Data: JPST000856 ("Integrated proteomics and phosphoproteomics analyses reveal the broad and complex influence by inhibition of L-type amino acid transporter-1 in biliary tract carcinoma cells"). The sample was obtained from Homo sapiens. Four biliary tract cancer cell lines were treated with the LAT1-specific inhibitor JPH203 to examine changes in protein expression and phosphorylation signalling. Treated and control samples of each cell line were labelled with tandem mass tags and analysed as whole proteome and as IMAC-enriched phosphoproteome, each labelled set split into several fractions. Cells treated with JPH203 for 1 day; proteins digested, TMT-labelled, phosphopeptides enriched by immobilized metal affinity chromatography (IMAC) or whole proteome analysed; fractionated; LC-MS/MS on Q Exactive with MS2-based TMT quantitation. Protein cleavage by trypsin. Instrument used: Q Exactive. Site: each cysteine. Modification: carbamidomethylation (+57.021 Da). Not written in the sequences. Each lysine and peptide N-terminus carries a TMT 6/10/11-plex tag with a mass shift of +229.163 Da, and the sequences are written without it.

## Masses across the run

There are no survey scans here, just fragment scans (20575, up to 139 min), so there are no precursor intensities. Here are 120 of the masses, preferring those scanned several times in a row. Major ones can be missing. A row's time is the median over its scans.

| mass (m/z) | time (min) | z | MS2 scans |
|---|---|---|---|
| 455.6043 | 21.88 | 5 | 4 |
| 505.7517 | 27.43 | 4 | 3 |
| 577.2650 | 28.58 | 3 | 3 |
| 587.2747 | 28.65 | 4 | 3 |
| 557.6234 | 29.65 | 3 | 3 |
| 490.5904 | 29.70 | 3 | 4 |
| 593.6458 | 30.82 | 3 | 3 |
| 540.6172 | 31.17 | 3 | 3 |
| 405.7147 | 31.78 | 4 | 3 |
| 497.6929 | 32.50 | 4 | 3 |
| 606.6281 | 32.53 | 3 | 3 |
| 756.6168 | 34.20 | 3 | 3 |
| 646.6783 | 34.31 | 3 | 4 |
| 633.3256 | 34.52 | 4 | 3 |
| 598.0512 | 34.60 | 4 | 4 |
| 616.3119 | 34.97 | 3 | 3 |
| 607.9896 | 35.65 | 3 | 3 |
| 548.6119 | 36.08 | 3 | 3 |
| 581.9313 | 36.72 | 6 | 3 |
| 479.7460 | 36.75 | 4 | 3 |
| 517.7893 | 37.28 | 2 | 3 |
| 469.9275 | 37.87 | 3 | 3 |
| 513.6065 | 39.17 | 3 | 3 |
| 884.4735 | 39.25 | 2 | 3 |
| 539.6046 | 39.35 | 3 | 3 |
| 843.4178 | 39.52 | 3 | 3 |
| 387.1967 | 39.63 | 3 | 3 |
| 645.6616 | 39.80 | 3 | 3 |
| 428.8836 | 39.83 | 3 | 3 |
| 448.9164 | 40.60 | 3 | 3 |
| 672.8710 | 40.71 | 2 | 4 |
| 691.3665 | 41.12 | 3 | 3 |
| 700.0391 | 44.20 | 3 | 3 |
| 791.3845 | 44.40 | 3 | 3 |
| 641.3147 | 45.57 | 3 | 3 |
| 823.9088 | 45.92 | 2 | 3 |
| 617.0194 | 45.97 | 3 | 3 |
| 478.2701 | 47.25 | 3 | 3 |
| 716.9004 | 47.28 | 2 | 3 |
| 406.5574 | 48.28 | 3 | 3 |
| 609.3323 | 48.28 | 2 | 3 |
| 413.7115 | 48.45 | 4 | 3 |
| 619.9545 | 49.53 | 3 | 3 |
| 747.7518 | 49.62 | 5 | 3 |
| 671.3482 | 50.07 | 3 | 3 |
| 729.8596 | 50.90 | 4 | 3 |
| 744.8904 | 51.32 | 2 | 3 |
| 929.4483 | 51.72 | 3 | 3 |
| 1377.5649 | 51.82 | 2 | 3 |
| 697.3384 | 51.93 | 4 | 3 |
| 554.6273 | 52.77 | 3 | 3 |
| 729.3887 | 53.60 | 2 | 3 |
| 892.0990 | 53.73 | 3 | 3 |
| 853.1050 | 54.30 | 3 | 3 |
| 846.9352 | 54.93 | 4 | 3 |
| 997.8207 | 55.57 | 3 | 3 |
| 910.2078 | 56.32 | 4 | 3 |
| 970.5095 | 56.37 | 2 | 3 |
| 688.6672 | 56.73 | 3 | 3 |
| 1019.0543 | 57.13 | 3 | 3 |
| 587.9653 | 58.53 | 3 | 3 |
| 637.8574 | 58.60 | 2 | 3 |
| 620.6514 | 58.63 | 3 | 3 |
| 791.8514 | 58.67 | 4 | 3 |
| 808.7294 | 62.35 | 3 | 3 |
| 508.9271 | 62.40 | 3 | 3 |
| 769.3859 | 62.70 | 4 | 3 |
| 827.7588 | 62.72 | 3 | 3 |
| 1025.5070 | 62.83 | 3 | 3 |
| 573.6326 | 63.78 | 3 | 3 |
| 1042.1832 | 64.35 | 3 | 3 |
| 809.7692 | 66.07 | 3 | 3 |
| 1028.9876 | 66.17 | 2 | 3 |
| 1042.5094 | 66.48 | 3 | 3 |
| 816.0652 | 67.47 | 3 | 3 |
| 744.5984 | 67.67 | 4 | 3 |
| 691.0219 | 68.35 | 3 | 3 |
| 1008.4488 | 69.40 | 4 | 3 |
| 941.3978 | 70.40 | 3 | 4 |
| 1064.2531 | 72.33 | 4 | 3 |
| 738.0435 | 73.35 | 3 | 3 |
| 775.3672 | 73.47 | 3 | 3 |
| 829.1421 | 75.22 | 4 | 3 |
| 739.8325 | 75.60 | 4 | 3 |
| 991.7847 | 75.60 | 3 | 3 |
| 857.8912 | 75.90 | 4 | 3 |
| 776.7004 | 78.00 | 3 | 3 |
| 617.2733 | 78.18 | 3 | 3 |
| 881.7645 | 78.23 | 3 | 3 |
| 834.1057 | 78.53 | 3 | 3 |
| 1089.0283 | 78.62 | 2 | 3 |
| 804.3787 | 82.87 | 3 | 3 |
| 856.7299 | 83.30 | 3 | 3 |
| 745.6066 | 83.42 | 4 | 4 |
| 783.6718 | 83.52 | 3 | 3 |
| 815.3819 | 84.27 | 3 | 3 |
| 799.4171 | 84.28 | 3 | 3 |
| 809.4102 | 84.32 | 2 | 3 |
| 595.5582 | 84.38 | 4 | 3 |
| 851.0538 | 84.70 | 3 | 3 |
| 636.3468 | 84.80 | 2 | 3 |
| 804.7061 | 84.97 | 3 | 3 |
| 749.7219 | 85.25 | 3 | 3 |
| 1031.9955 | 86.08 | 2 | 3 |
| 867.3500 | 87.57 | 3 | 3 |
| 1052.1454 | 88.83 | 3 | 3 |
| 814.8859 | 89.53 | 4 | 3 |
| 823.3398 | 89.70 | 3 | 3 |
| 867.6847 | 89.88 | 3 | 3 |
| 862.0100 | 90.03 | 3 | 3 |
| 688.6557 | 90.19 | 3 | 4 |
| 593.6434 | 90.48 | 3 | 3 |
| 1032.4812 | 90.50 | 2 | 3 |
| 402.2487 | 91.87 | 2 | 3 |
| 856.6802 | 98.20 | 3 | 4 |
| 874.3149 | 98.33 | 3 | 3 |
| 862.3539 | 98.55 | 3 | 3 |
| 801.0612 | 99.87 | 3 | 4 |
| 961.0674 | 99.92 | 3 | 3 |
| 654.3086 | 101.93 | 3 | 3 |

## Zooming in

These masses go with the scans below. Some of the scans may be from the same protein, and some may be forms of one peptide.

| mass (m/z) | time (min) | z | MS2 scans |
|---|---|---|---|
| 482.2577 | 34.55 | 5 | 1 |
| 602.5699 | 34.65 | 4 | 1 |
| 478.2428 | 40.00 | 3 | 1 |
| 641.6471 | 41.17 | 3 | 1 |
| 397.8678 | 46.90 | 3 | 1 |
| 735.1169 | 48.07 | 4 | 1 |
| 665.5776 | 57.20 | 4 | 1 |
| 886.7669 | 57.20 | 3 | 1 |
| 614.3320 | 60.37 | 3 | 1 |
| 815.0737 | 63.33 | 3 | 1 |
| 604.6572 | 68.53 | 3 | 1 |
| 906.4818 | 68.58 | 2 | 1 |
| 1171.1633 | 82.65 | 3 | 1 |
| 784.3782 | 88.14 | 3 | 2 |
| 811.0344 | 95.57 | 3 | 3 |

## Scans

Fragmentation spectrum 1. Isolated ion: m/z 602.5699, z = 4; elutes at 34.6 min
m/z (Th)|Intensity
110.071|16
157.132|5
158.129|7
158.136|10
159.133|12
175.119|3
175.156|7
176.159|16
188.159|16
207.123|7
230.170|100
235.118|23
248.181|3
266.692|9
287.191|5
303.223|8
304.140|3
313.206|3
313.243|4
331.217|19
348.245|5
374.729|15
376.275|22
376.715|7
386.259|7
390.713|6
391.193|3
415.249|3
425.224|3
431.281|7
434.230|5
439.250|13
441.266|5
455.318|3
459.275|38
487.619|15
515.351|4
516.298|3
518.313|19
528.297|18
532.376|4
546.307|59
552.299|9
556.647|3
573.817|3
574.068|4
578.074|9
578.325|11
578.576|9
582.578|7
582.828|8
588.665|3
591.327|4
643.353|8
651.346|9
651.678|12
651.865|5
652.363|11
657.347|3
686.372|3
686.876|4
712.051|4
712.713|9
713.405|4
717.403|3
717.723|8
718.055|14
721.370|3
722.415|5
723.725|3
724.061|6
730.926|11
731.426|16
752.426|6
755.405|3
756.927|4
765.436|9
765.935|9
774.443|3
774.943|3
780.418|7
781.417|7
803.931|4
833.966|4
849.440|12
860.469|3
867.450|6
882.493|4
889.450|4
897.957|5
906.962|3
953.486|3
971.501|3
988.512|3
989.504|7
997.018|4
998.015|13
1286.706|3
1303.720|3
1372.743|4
Peak labels:
- H immonium, 110.071
- internal-PH-CO, 207.123
- tag ion, 230.170
- internal-PH, 235.118
- y2++, 266.692
- a1, 303.223
- b1, 331.217
- y4++, 374.729
- y1, 376.275
- b5++, 390.713
- b6-H3PO4++, 425.224
- a2, 431.281
- y5++, 439.250
- b2-H2O, 441.266
- internal-PK, 455.318
- b2, 459.275
- y8+++, 487.619
- y2-NH3, 515.351
- a3, 518.313
- b3-H2O, 528.297
- y2, 532.376
- b3, 546.307
- p-H3PO4++++, 578.074
- p-H3PO4++++ M+1, 578.325
- p-H3PO4++++ M+2, 578.576
- internal-PKEE, 713.405
- y8-NH3++, 722.415
- y8++, 730.926
- y4-NH3, 731.426
- a5, 752.426
- y9-H3PO4++, 765.436
- y9-H3PO4++ M+1, 765.935
- b5, 780.418
- b10-H3PO4++, 781.417
- y10-H3PO4++, 833.966
- b6-H3PO4, 849.440
- y5-NH3, 860.469
- y11-H3PO4++, 882.493
- b12-H3PO4++, 889.450
- y6-NH3, 989.504
Potential peptides:
1. TQSPHS(+79.97)PKEESERK | 99%

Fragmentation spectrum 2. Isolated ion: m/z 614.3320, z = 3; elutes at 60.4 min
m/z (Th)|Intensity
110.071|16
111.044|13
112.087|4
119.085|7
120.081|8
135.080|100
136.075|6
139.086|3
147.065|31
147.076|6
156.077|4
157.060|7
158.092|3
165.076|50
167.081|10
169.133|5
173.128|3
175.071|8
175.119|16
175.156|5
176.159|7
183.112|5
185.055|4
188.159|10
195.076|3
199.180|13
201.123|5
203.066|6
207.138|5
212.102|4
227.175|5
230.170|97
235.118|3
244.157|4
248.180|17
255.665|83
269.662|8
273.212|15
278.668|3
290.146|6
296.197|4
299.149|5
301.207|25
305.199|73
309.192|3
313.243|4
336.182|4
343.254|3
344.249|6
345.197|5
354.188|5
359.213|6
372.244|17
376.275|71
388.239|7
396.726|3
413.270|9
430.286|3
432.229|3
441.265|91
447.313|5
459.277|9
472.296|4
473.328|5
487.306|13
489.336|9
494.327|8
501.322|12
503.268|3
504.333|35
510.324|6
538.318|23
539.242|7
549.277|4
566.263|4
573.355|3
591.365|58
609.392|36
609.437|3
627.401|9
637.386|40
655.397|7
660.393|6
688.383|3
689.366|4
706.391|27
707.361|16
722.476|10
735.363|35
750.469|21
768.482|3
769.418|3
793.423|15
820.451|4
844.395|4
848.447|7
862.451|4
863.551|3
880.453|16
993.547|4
Peak labels:
- tag ion, 230.170
- y2-NH3++, 244.157
- a1, 273.212
- b1, 301.207
- a2, 344.249
- b2, 372.244
- y1, 376.275
- y5++, 396.726
- b3-H3PO4, 441.265
- y2-NH3, 487.306
- y2, 504.333
- internal-PVLLS, 510.324
- b4-H3PO4, 538.318
- b3, 539.242
- y3-H2O, 573.355
- y3, 591.365
- b5-H3PO4, 637.386
- y4-NH3, 688.383
- b5, 735.363
- b6-H3PO4, 750.469
- a6, 820.451
- b6, 848.447
- y6-NH3, 862.451
- b7-H3PO4, 863.551
Potential peptides:
1. AAS(+79.97)PVLLSSNSQK at M+1 | 80%
2. AASPVLLS(+79.97)SN(+0.98)SQK | 15%

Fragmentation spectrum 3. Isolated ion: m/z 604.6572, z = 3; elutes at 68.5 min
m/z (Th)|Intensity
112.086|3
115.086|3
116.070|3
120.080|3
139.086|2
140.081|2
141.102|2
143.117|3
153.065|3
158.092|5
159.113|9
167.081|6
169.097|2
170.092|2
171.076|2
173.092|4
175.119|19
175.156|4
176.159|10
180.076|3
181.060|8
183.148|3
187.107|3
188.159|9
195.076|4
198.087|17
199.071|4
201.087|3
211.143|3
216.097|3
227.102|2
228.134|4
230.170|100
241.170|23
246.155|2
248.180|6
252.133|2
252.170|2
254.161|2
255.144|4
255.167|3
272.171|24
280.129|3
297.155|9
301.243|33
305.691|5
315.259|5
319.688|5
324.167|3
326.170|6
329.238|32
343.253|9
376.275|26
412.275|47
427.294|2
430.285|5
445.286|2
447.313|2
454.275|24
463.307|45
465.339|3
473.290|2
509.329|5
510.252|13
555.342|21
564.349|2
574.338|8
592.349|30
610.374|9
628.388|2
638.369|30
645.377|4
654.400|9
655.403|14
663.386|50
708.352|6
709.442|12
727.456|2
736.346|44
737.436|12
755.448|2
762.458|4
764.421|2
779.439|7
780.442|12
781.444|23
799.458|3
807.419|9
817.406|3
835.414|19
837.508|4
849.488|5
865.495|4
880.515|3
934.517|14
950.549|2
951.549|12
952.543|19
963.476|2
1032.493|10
Peak labels:
- tag ion, 230.170
- a1, 315.259
- internal-PEV, 326.170
- b1, 343.253
- y1, 376.275
- b2-H3PO4, 412.275
- y2, 463.307
- b3-H3PO4, 509.329
- b2, 510.252
- y3-H2O, 574.338
- y3, 592.349
- b4-H3PO4, 638.369
- y4-H2O, 645.377
- y4, 663.386
- a4, 708.352
- b4, 736.346
- b5-H3PO4, 737.436
- y5, 762.458
- a5, 807.419
- b5-H2O, 817.406
- b5, 835.414
- y6, 849.488
- b6-H3PO4, 865.495
- b6, 963.476
- b7-H2O, 1032.493
Potential peptides:
1. LS(+79.97)PEVQSVAESK | 99%

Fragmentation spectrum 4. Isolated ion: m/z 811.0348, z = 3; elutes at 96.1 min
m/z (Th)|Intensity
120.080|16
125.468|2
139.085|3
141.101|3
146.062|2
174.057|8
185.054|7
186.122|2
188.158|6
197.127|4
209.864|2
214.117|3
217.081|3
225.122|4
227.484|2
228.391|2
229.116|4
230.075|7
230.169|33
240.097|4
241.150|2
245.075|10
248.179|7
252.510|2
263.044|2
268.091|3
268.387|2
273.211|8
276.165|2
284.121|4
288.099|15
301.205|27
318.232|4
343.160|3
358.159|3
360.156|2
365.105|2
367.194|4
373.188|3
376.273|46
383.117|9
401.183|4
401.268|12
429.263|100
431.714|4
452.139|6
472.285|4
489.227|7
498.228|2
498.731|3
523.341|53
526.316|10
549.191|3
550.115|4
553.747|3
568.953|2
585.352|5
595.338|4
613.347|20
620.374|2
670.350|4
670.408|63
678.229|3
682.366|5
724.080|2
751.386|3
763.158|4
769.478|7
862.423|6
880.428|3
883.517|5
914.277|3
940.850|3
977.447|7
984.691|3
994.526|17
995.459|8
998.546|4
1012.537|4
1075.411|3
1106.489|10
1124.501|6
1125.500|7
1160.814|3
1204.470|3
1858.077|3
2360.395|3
Peak labels:
- F immonium, 120.080
- internal-NV-CO, 186.122
- internal-NV, 214.117
- internal-ED-CO, 217.081
- internal-LD, 229.116
- internal-DN, 230.075
- tag ion, 230.169
- internal-ED, 245.075
- a1, 273.211
- b1, 301.205
- internal-LDN, 343.160
- internal-DEL, 358.159
- y1, 376.273
- a2, 401.268
- b2, 429.263
- y2, 523.341
- b3, 526.316
- a4, 585.352
- b4-H2O, 595.338
- b4, 613.347
- y3, 670.408
- b5-H3PO4, 682.366
- internal-PSS(+79.97)S(+79.97)ED, 763.158
- y4, 769.478
- y5, 883.517
- y6, 998.546
Potential peptides:
1. AQPSS(+79.97)S(+79.97)EDELDNVFFK | 95%

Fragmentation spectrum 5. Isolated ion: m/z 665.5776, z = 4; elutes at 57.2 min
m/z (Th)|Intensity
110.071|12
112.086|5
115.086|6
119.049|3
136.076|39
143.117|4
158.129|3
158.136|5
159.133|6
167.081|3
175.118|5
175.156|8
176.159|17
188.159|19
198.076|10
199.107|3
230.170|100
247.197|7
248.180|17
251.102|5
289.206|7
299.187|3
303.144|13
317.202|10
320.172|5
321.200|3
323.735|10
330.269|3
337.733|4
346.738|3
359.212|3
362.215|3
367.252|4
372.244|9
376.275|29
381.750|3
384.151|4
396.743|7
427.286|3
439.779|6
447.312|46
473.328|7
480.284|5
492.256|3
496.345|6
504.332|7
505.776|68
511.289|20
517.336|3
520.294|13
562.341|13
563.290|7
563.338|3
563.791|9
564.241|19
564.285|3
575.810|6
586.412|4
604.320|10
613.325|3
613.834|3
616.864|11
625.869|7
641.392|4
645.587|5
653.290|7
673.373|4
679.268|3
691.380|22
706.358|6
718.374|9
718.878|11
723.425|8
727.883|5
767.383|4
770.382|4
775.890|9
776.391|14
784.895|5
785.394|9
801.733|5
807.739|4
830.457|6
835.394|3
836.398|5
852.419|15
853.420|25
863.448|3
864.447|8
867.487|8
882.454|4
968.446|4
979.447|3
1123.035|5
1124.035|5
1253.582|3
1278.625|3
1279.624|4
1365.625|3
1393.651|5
Peak labels:
- R-NH3 immonium, 112.086
- Y immonium, 136.076
- tag ion, 230.170
- a1, 289.206
- b1, 317.202
- b2++, 337.733
- b3-H3PO4++, 372.244
- y1, 376.275
- y2, 447.312
- y6++, 505.776
- b5-H3PO4++, 511.289
- y3, 562.341
- y7++, 563.290
- y7++ M+1, 563.791
- internal-DYRE, 564.241
- b6-H3PO4++, 575.810
- b7-H3PO4++, 604.320
- y4-H2O, 673.373
- y4, 691.380
- b9-H3PO4++, 718.374
- b9-H3PO4++ M+1, 718.878
- y11++, 770.382
- b10-H3PO4++, 775.890
- b10-H3PO4++ M+1, 776.391
- y5-NH3, 830.457
Potential peptides:
1. SKS(+79.97)YDEGLDDYREDAK at M+1 | 95%

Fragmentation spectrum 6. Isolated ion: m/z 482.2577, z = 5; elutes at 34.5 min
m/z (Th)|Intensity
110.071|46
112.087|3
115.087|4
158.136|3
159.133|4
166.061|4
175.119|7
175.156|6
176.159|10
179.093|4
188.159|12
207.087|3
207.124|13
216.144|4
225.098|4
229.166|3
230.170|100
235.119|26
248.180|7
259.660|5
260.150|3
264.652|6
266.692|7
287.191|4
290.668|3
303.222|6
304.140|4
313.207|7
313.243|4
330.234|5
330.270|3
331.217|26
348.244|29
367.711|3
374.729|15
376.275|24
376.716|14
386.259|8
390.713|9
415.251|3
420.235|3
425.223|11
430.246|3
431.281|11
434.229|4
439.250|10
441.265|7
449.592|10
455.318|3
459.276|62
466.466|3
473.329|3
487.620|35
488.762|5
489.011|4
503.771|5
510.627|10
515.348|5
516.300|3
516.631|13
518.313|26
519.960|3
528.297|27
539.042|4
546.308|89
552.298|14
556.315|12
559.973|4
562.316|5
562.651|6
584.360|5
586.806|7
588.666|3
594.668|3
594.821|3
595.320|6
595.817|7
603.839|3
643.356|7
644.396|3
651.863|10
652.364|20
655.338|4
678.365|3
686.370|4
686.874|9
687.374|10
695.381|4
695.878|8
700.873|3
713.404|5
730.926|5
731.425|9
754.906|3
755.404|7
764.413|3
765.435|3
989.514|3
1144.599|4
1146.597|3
The same neutral mass as scan 1, in a different charge state and at about the same time. Recurring here: that scan's b3, b5++, y1, y2++, y4++, y5++, y8++ and y8+++.
Peak labels:
- H immonium, 110.071
- R-NH3 immonium, 112.087
- internal-PH-CO, 207.124
- tag ion, 230.170
- internal-PH, 235.119
- y2++, 266.692
- a1, 303.222
- b1, 331.217
- y4++, 374.729
- y1, 376.275
- b5++, 390.713
- b6-H3PO4++, 425.223
- y5-H2O++, 430.246
- a2, 431.281
- y5++, 439.250
- b2-H2O, 441.265
- internal-PK, 455.318
- b2, 459.276
- y8+++, 487.620
- y6++, 503.771
- y2-NH3, 515.348
- a3, 518.313
- b3-H2O, 528.297
- b3, 546.308
- internal-PKE, 584.360
- b4, 643.356
- y3-NH3, 644.396
- internal-PKEE, 713.404
- y8++, 730.926
- y4-NH3, 731.425
- y9-H3PO4++, 765.435
- y6-NH3, 989.514
Potential peptides:
1. TQSPHS(+79.97)PKEESERK | 99%

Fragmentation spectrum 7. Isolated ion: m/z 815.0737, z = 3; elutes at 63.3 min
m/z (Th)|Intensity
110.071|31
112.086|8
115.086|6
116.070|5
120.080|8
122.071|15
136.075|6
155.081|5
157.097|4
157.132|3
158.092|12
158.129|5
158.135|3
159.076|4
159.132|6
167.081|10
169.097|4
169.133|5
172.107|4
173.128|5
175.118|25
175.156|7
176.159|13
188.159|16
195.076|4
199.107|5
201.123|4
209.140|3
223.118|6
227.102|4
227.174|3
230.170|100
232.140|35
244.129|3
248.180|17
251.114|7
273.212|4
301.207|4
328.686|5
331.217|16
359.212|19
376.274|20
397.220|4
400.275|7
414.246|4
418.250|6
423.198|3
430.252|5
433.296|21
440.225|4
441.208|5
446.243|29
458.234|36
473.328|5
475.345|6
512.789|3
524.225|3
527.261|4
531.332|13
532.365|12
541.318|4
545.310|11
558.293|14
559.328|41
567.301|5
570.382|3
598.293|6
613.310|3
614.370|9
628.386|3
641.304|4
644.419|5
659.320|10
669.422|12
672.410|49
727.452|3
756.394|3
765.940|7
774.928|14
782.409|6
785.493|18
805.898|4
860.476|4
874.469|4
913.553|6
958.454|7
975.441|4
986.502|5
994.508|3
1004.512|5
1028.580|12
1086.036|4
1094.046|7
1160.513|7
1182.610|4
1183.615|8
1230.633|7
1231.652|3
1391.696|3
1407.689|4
Peak labels:
- R-NH3 immonium, 112.086
- y1-NH3, 158.092
- y1, 175.118
- tag ion, 230.170
- y2, 232.140
- a1, 331.217
- b1, 359.212
- a2, 418.250
- y4-H2O, 440.225
- y4-NH3, 441.208
- b2, 446.243
- y4, 458.234
- a3, 531.332
- b3-H2O, 541.318
- y8-H3PO4++, 558.293
- b3, 559.328
- y6-H3PO4, 598.293
- a4, 644.419
- y10-H3PO4++, 659.320
- b4, 672.410
- p-H3PO4+++, 782.409
- b5, 785.493
- b11++, 874.469
- b6, 913.553
- b7, 1028.580
- b9, 1230.633
Potential peptides:
1. ESLLLQDSDCKAS(+79.97)PEGR | 90%

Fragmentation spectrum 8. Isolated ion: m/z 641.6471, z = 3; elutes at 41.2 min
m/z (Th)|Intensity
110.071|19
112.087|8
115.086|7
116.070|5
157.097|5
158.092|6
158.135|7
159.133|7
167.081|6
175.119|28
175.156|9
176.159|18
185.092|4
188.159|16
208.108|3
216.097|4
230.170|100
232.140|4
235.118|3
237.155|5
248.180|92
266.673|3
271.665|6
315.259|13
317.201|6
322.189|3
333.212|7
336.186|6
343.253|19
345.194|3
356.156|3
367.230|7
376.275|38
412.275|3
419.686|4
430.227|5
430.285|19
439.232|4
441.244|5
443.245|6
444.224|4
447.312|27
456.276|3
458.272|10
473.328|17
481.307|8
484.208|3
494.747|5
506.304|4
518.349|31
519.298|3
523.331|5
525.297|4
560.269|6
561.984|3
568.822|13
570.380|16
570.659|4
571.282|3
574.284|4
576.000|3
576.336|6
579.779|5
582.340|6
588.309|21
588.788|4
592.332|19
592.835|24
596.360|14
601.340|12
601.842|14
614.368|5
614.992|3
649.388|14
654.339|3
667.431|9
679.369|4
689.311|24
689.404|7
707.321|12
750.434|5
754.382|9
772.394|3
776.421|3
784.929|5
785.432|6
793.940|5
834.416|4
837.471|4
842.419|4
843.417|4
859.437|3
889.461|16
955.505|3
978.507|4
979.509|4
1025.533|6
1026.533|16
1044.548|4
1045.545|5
Peak labels:
- R-NH3 immonium, 112.087
- tag ion, 230.170
- b2++, 237.155
- b3-H3PO4++, 271.665
- b1, 317.201
- b4-H3PO4++, 336.186
- y1, 376.275
- b5-H2O++, 419.686
- y2-NH3, 430.285
- b6-H3PO4++, 444.224
- y2, 447.312
- b2-NH3, 456.276
- b6-H2O++, 484.208
- b7-H3PO4++, 494.747
- y3, 518.349
- b9-H3PO4++, 588.788
- y4, 649.388
- y5, 750.434
- y6, 837.471
Potential peptides:
1. SRS(+79.97)ESETSTMAAK | 90%

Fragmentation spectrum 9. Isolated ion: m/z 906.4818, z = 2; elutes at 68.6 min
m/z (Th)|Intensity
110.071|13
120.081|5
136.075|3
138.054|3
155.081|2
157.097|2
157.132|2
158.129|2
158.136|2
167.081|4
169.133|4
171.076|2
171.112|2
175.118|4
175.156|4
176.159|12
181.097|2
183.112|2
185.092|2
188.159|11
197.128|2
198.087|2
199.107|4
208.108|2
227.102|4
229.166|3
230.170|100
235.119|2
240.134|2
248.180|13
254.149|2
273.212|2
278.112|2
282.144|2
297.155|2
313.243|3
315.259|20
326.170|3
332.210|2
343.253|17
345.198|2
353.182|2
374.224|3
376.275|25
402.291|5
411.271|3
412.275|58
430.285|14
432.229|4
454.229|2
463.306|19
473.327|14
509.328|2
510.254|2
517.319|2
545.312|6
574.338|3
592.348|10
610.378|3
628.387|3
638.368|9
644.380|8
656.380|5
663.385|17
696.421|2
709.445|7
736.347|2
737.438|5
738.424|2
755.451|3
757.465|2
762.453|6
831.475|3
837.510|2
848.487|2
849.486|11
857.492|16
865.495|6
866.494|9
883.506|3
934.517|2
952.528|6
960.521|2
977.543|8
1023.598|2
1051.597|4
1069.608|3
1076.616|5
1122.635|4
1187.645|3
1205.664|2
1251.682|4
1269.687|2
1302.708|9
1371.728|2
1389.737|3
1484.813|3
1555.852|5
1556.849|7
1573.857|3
The same neutral mass as scan 3, in a different charge state and at about the same time. The peaks in common include that scan's b2, b4, y1, y2, y3, y4, y5 and y6.
Peak labels:
- internal-VA, 171.112
- internal-PE-CO, 199.107
- internal-PE, 227.102
- tag ion, 230.170
- a1, 315.259
- internal-PEV, 326.170
- b1, 343.253
- y1, 376.275
- b2-H3PO4, 412.275
- internal-PEVQ, 454.229
- y2, 463.306
- b3-H3PO4, 509.328
- b2, 510.254
- y3-H2O, 574.338
- y3, 592.348
- b4-H3PO4, 638.368
- y4, 663.385
- b4, 736.347
- b5-H3PO4, 737.438
- y5, 762.453
- y6-H2O, 831.475
- y6, 849.486
- p-H3PO4++, 857.492
- b6-H3PO4, 865.495
- b7-H3PO4, 952.528
- y7-NH3, 960.521
- y7, 977.543
- b8-H3PO4, 1051.597
- y8, 1076.616
- b9-H3PO4, 1122.635
- y9-H2O, 1187.645
- y9, 1205.664
- b10-H3PO4, 1251.682
- y10, 1302.708
- y11-H3PO4, 1371.728
Potential peptides:
1. LS(+79.97)PEVQSVAESK | 99%

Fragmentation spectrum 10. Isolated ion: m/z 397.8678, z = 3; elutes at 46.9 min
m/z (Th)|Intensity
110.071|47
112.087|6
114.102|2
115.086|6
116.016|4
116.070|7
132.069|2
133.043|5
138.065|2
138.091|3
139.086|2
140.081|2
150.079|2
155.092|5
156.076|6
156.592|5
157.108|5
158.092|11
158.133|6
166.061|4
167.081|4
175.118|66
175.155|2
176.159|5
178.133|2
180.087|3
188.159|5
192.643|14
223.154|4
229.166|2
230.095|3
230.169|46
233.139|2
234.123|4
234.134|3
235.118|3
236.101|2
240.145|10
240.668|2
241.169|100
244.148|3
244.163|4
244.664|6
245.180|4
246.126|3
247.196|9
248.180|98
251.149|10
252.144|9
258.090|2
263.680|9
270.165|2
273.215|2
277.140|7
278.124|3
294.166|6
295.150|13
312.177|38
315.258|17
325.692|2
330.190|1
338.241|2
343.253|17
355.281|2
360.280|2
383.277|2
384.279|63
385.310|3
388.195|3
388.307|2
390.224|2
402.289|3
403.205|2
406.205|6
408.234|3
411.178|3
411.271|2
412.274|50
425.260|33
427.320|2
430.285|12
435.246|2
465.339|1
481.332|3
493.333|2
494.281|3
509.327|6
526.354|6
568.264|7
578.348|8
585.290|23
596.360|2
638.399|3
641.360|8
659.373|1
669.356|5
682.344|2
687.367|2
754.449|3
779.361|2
Peak labels:
- H immonium, 110.071
- R-NH3 immonium, 112.087
- C(cam) immonium, 133.043
- y2++, 156.592
- y1-H2O, 157.108
- y1-NH3, 158.092
- y1, 175.118
- tag ion, 230.169
- y2-H2O, 294.166
- y2-NH3, 295.150
- y2, 312.177
- a1, 315.258
- b1, 343.253
- y3-NH3, 408.234
- internal-CLH, 411.178
- b2-H3PO4, 412.274
- y3, 425.260
- b3-H3PO4, 509.327
- y4-NH3, 568.264
- y4, 585.290
- b4-H3PO4, 669.356
- y5, 682.344
Potential peptides:
1. LS(+79.97)PCLHR | 99%

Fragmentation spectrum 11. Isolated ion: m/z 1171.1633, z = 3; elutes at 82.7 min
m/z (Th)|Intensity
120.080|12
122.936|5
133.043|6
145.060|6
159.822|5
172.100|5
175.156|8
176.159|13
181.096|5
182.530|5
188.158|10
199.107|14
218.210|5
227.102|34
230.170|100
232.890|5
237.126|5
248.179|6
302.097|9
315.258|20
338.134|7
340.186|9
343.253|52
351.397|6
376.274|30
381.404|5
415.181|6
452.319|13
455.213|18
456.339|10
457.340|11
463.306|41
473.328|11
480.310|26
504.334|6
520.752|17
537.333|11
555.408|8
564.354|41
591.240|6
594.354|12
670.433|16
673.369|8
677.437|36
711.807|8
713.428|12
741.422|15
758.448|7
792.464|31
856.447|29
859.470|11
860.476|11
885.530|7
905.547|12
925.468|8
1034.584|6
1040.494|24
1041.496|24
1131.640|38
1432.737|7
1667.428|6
Peak labels: nothing assigned
Potential peptides: no reliable match

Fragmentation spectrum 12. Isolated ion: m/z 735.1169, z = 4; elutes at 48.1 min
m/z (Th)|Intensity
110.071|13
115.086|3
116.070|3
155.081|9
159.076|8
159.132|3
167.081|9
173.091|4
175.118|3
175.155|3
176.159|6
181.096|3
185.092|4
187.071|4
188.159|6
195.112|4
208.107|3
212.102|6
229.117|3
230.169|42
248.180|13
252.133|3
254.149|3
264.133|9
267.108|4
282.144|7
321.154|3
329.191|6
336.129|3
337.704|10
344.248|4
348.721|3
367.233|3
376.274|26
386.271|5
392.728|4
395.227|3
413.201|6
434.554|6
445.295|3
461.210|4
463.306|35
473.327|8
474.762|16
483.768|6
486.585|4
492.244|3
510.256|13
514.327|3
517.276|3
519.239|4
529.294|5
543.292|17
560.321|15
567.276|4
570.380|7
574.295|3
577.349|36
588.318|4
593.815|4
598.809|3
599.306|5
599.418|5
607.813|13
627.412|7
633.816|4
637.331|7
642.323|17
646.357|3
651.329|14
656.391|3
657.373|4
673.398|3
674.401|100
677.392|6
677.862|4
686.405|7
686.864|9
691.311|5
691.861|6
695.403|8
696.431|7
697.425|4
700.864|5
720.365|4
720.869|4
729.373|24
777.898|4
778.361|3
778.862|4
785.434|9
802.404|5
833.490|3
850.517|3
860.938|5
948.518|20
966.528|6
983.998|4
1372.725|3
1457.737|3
Peak labels:
- H immonium, 110.071
- internal-GP, 155.081
- internal-DA-CO, 159.076
- internal-PS-H2O, 167.081
- internal-PS, 185.092
- internal-DA, 187.071
- internal-PP, 195.112
- internal-PN, 212.102
- internal-LD, 229.117
- tag ion, 230.169
- internal-GPP, 252.133
- internal-VGP, 254.149
- internal-PPS-H2O, 264.133
- internal-HE, 267.108
- internal-PPS, 282.144
- y4-NH3++, 329.191
- y4++, 337.704
- b4-H3PO4++, 348.721
- y1, 376.274
- b1, 386.271
- y5-H2O++, 392.728
- internal-PPSL, 395.227
- internal-PSLD, 413.201
- y2-H2O, 445.295
- y2, 463.306
- b6-H3PO4++, 474.762
- internal-PPSLD, 510.256
- b2, 514.327
- b11+++, 519.239
- b7-H3PO4++, 543.292
- y3-NH3, 560.321
- y3, 577.349
- a3, 599.418
- b8-H3PO4++, 607.813
- b3, 627.412
- b9-H3PO4++, 651.329
- y4-H2O, 656.391
- y4-NH3, 657.373
- y4, 674.401
- b9-H2O++, 691.311
- b4-H3PO4, 696.431
- b10-H3PO4++, 700.864
- b11-H3PO4++, 729.373
- b12-H3PO4++, 777.898
- b11++, 778.361
- b11++ M+1, 778.862
- y5-NH3, 785.434
- b5-H3PO4, 833.490
- b6-H3PO4, 948.518
- b16-H3PO4++, 983.998
- b11-H3PO4, 1457.737
Potential peptides:
1. RQLS(+79.97)HDHESVGPPSLDAQPNSK | 90%

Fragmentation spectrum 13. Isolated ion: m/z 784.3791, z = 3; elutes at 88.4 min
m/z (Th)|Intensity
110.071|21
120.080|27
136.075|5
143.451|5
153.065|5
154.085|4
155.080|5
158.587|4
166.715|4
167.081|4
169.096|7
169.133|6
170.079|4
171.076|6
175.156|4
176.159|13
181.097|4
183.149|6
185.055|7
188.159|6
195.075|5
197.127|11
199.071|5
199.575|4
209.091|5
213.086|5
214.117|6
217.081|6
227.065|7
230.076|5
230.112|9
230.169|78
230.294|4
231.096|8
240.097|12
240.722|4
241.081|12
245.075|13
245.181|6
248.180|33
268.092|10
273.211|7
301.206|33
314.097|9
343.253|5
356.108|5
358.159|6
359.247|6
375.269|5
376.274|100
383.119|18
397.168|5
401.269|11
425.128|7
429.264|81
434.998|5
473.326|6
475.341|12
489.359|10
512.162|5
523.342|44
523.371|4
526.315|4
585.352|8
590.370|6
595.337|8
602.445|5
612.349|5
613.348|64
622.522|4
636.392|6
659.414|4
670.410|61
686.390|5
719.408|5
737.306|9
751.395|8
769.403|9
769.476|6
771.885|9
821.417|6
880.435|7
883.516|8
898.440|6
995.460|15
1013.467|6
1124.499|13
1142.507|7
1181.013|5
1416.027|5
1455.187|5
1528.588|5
Compared with scan 4, this peptide measures about 79.97 Da lighter. Recurring here: scan 4's b2, b3, b4, y1, y2, y3, y4 and y5.
Peak labels:
- F immonium, 120.080
- internal-NV, 214.117
- internal-ED-CO, 217.081
- internal-ED-H2O, 227.065
- internal-DN, 230.076
- tag ion, 230.169
- internal-ED, 245.075
- a1, 273.211
- b1, 301.206
- internal-DEL, 358.159
- y1-NH3, 359.247
- y1, 376.274
- a2, 401.269
- b2, 429.264
- y2, 523.342
- b3, 526.315
- a4, 585.352
- b4-H2O, 595.337
- b4, 613.348
- y3, 670.410
- b6-H3PO4, 769.403
- y4, 769.476
- y5, 883.516
- b7-H3PO4, 898.440
- b8-H3PO4, 1013.467
- b9-H3PO4, 1142.507
Potential peptides:
1. AQPSSS(+79.97)EDELDNVFFK | 50%
2. AQPSS(+79.97)SEDELDNVFFK | 40%

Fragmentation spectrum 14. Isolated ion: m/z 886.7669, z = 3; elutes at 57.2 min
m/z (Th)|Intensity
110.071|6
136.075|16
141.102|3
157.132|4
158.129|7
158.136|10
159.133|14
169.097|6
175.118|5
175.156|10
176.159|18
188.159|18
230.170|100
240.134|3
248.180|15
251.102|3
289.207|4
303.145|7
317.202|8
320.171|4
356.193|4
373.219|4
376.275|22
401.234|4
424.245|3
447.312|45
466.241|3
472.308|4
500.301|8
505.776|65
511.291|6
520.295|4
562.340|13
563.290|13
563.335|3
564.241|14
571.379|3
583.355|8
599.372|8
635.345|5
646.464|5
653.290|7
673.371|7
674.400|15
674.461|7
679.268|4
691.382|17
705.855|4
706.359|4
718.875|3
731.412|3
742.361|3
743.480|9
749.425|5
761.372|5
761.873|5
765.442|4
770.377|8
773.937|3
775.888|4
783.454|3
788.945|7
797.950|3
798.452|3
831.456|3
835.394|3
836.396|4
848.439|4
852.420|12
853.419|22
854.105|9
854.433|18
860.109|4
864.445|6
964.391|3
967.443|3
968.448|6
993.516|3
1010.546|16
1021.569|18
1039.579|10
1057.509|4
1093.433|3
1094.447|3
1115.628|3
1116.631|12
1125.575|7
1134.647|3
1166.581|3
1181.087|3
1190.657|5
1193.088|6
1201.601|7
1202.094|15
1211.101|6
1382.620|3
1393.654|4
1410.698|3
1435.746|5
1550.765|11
Peak labels:
- Y immonium, 136.075
- tag ion, 230.170
- a1, 289.207
- b1, 317.202
- y1, 376.275
- y5++, 424.245
- y2, 447.312
- y6++, 505.776
- b5-H3PO4++, 511.291
- y3, 562.340
- y7++, 563.290
- internal-DYRE, 564.241
- a2, 646.464
- y4-H2O, 673.371
- b2, 674.461
- y4, 691.382
- y10++, 705.855
- y10++ M+1, 706.359
- b3-H3PO4, 743.480
- y11-H2O++, 761.372
- y11-H2O++ M+1, 761.873
- y11++, 770.377
- b10-H3PO4++, 775.888
- p-H3PO4+++, 854.105
- p-H3PO4+++ M+1, 854.433
- y6-NH3, 993.516
- y6, 1010.546
- b5-H3PO4, 1021.569
- b14-H3PO4++, 1057.509
- y7, 1125.575
- y10, 1410.698
- b9-H3PO4, 1435.746
- b10-H3PO4, 1550.765
Potential peptides:
1. SKS(+79.97)YDEGLDDYREDAK | 99%

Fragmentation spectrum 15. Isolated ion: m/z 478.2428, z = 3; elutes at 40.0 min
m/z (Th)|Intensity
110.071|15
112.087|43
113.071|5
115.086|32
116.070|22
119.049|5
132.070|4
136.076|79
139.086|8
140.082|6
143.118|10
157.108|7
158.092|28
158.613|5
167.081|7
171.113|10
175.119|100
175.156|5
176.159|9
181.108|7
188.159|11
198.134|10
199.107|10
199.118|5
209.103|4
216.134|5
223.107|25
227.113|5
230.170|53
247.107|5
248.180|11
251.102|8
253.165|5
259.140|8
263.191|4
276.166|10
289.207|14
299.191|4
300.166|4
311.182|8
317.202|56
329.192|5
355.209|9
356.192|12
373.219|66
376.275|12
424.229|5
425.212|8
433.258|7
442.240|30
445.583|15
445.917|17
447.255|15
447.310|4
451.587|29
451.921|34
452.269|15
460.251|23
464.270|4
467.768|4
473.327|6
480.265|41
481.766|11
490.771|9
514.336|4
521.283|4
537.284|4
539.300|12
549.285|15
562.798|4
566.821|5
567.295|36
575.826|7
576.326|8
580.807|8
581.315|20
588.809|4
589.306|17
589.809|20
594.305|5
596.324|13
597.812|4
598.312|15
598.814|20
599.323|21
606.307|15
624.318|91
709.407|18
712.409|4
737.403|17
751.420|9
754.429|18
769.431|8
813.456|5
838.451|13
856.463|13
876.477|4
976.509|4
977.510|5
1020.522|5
Peak labels:
- R-NH3 immonium, 112.087
- Y immonium, 136.076
- internal-GL-CO, 143.118
- y1-H2O, 157.108
- y1-NH3, 158.092
- internal-GL, 171.113
- y1, 175.119
- internal-PT, 199.107
- internal-YS-CO, 223.107
- tag ion, 230.170
- internal-YS, 251.102
- y2-NH3, 259.140
- y2, 276.166
- a1, 289.207
- b1, 317.202
- y3-H2O, 355.209
- y3-NH3, 356.192
- y3, 373.219
- y4-H3PO4, 442.240
- p-H3PO4+++, 445.583
- p-H3PO4+++ M+1, 445.917
- b6++, 447.255
- a2, 452.269
- b2, 480.265
- b7-H3PO4++, 481.766
- a3, 539.300
- b3-H2O, 549.285
- b3, 567.295
- a4, 596.324
- b4-H2O, 606.307
- b4, 624.318
- a5, 709.407
- b5, 737.403
- b6-NH3, 876.477
Potential peptides:
1. SYSGLRS(+79.97)PTR | 98%

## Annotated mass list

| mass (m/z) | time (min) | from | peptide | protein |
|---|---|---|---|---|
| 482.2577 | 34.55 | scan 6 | TQSPHS(+79.97)PKEESERK | ARHGAP21 |
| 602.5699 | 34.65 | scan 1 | TQSPHS(+79.97)PKEESERK | ARHGAP21 |
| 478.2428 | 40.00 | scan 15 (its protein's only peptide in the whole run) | SYSGLRS(+79.97)PTR | FOXM1 (rests on one peptide) |
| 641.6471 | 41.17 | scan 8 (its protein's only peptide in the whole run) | SRS(+79.97)ESETSTMAAK | ARK2N (rests on one peptide) |
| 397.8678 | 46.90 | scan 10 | LS(+79.97)PCLHR | FAM117A |
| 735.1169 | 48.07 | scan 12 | RQLS(+79.97)HDHESVGPPSLDAQPNSK | ARHGAP21 |
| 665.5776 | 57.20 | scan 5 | SKS(+79.97)YDEGLDDYREDAK at M+1 | ARHGAP21 |
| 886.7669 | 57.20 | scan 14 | SKS(+79.97)YDEGLDDYREDAK | ARHGAP21 |
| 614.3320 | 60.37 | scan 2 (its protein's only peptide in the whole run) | AAS(+79.97)PVLLSSNSQK at M+1 (modification uncertain) | ELK3 (rests on one peptide) |
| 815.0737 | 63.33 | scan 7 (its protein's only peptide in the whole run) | ESLLLQDSDCKAS(+79.97)PEGR | ELK3 (rests on one peptide) |
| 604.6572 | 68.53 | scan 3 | LS(+79.97)PEVQSVAESK | ARHGAP21 |
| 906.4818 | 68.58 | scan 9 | LS(+79.97)PEVQSVAESK | ARHGAP21 |
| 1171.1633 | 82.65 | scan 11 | unassigned | - |
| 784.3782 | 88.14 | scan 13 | AQPSSS(+79.97)EDELDNVFFK (site uncertain) | ARHGAP21 |
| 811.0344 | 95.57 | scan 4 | AQPSS(+79.97)S(+79.97)EDELDNVFFK | ARHGAP21 |

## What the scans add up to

- Scans 1, 3, 4, 5, 6, 9, 12, 13 and 14: 5 peptides of Rho GTPase-activating protein 21 (ARHGAP21, Q5T5U3). These scans cover residues 854-875, 879-894, 1094-1107, 1428-1443 and 1604-1615 of its 1958 residues.
- Scans 2 and 7: 2 peptides of ETS domain-containing protein Elk-3 (ELK3, P41970). These scans cover residues 103-119 and 394-406 of its 407 residues.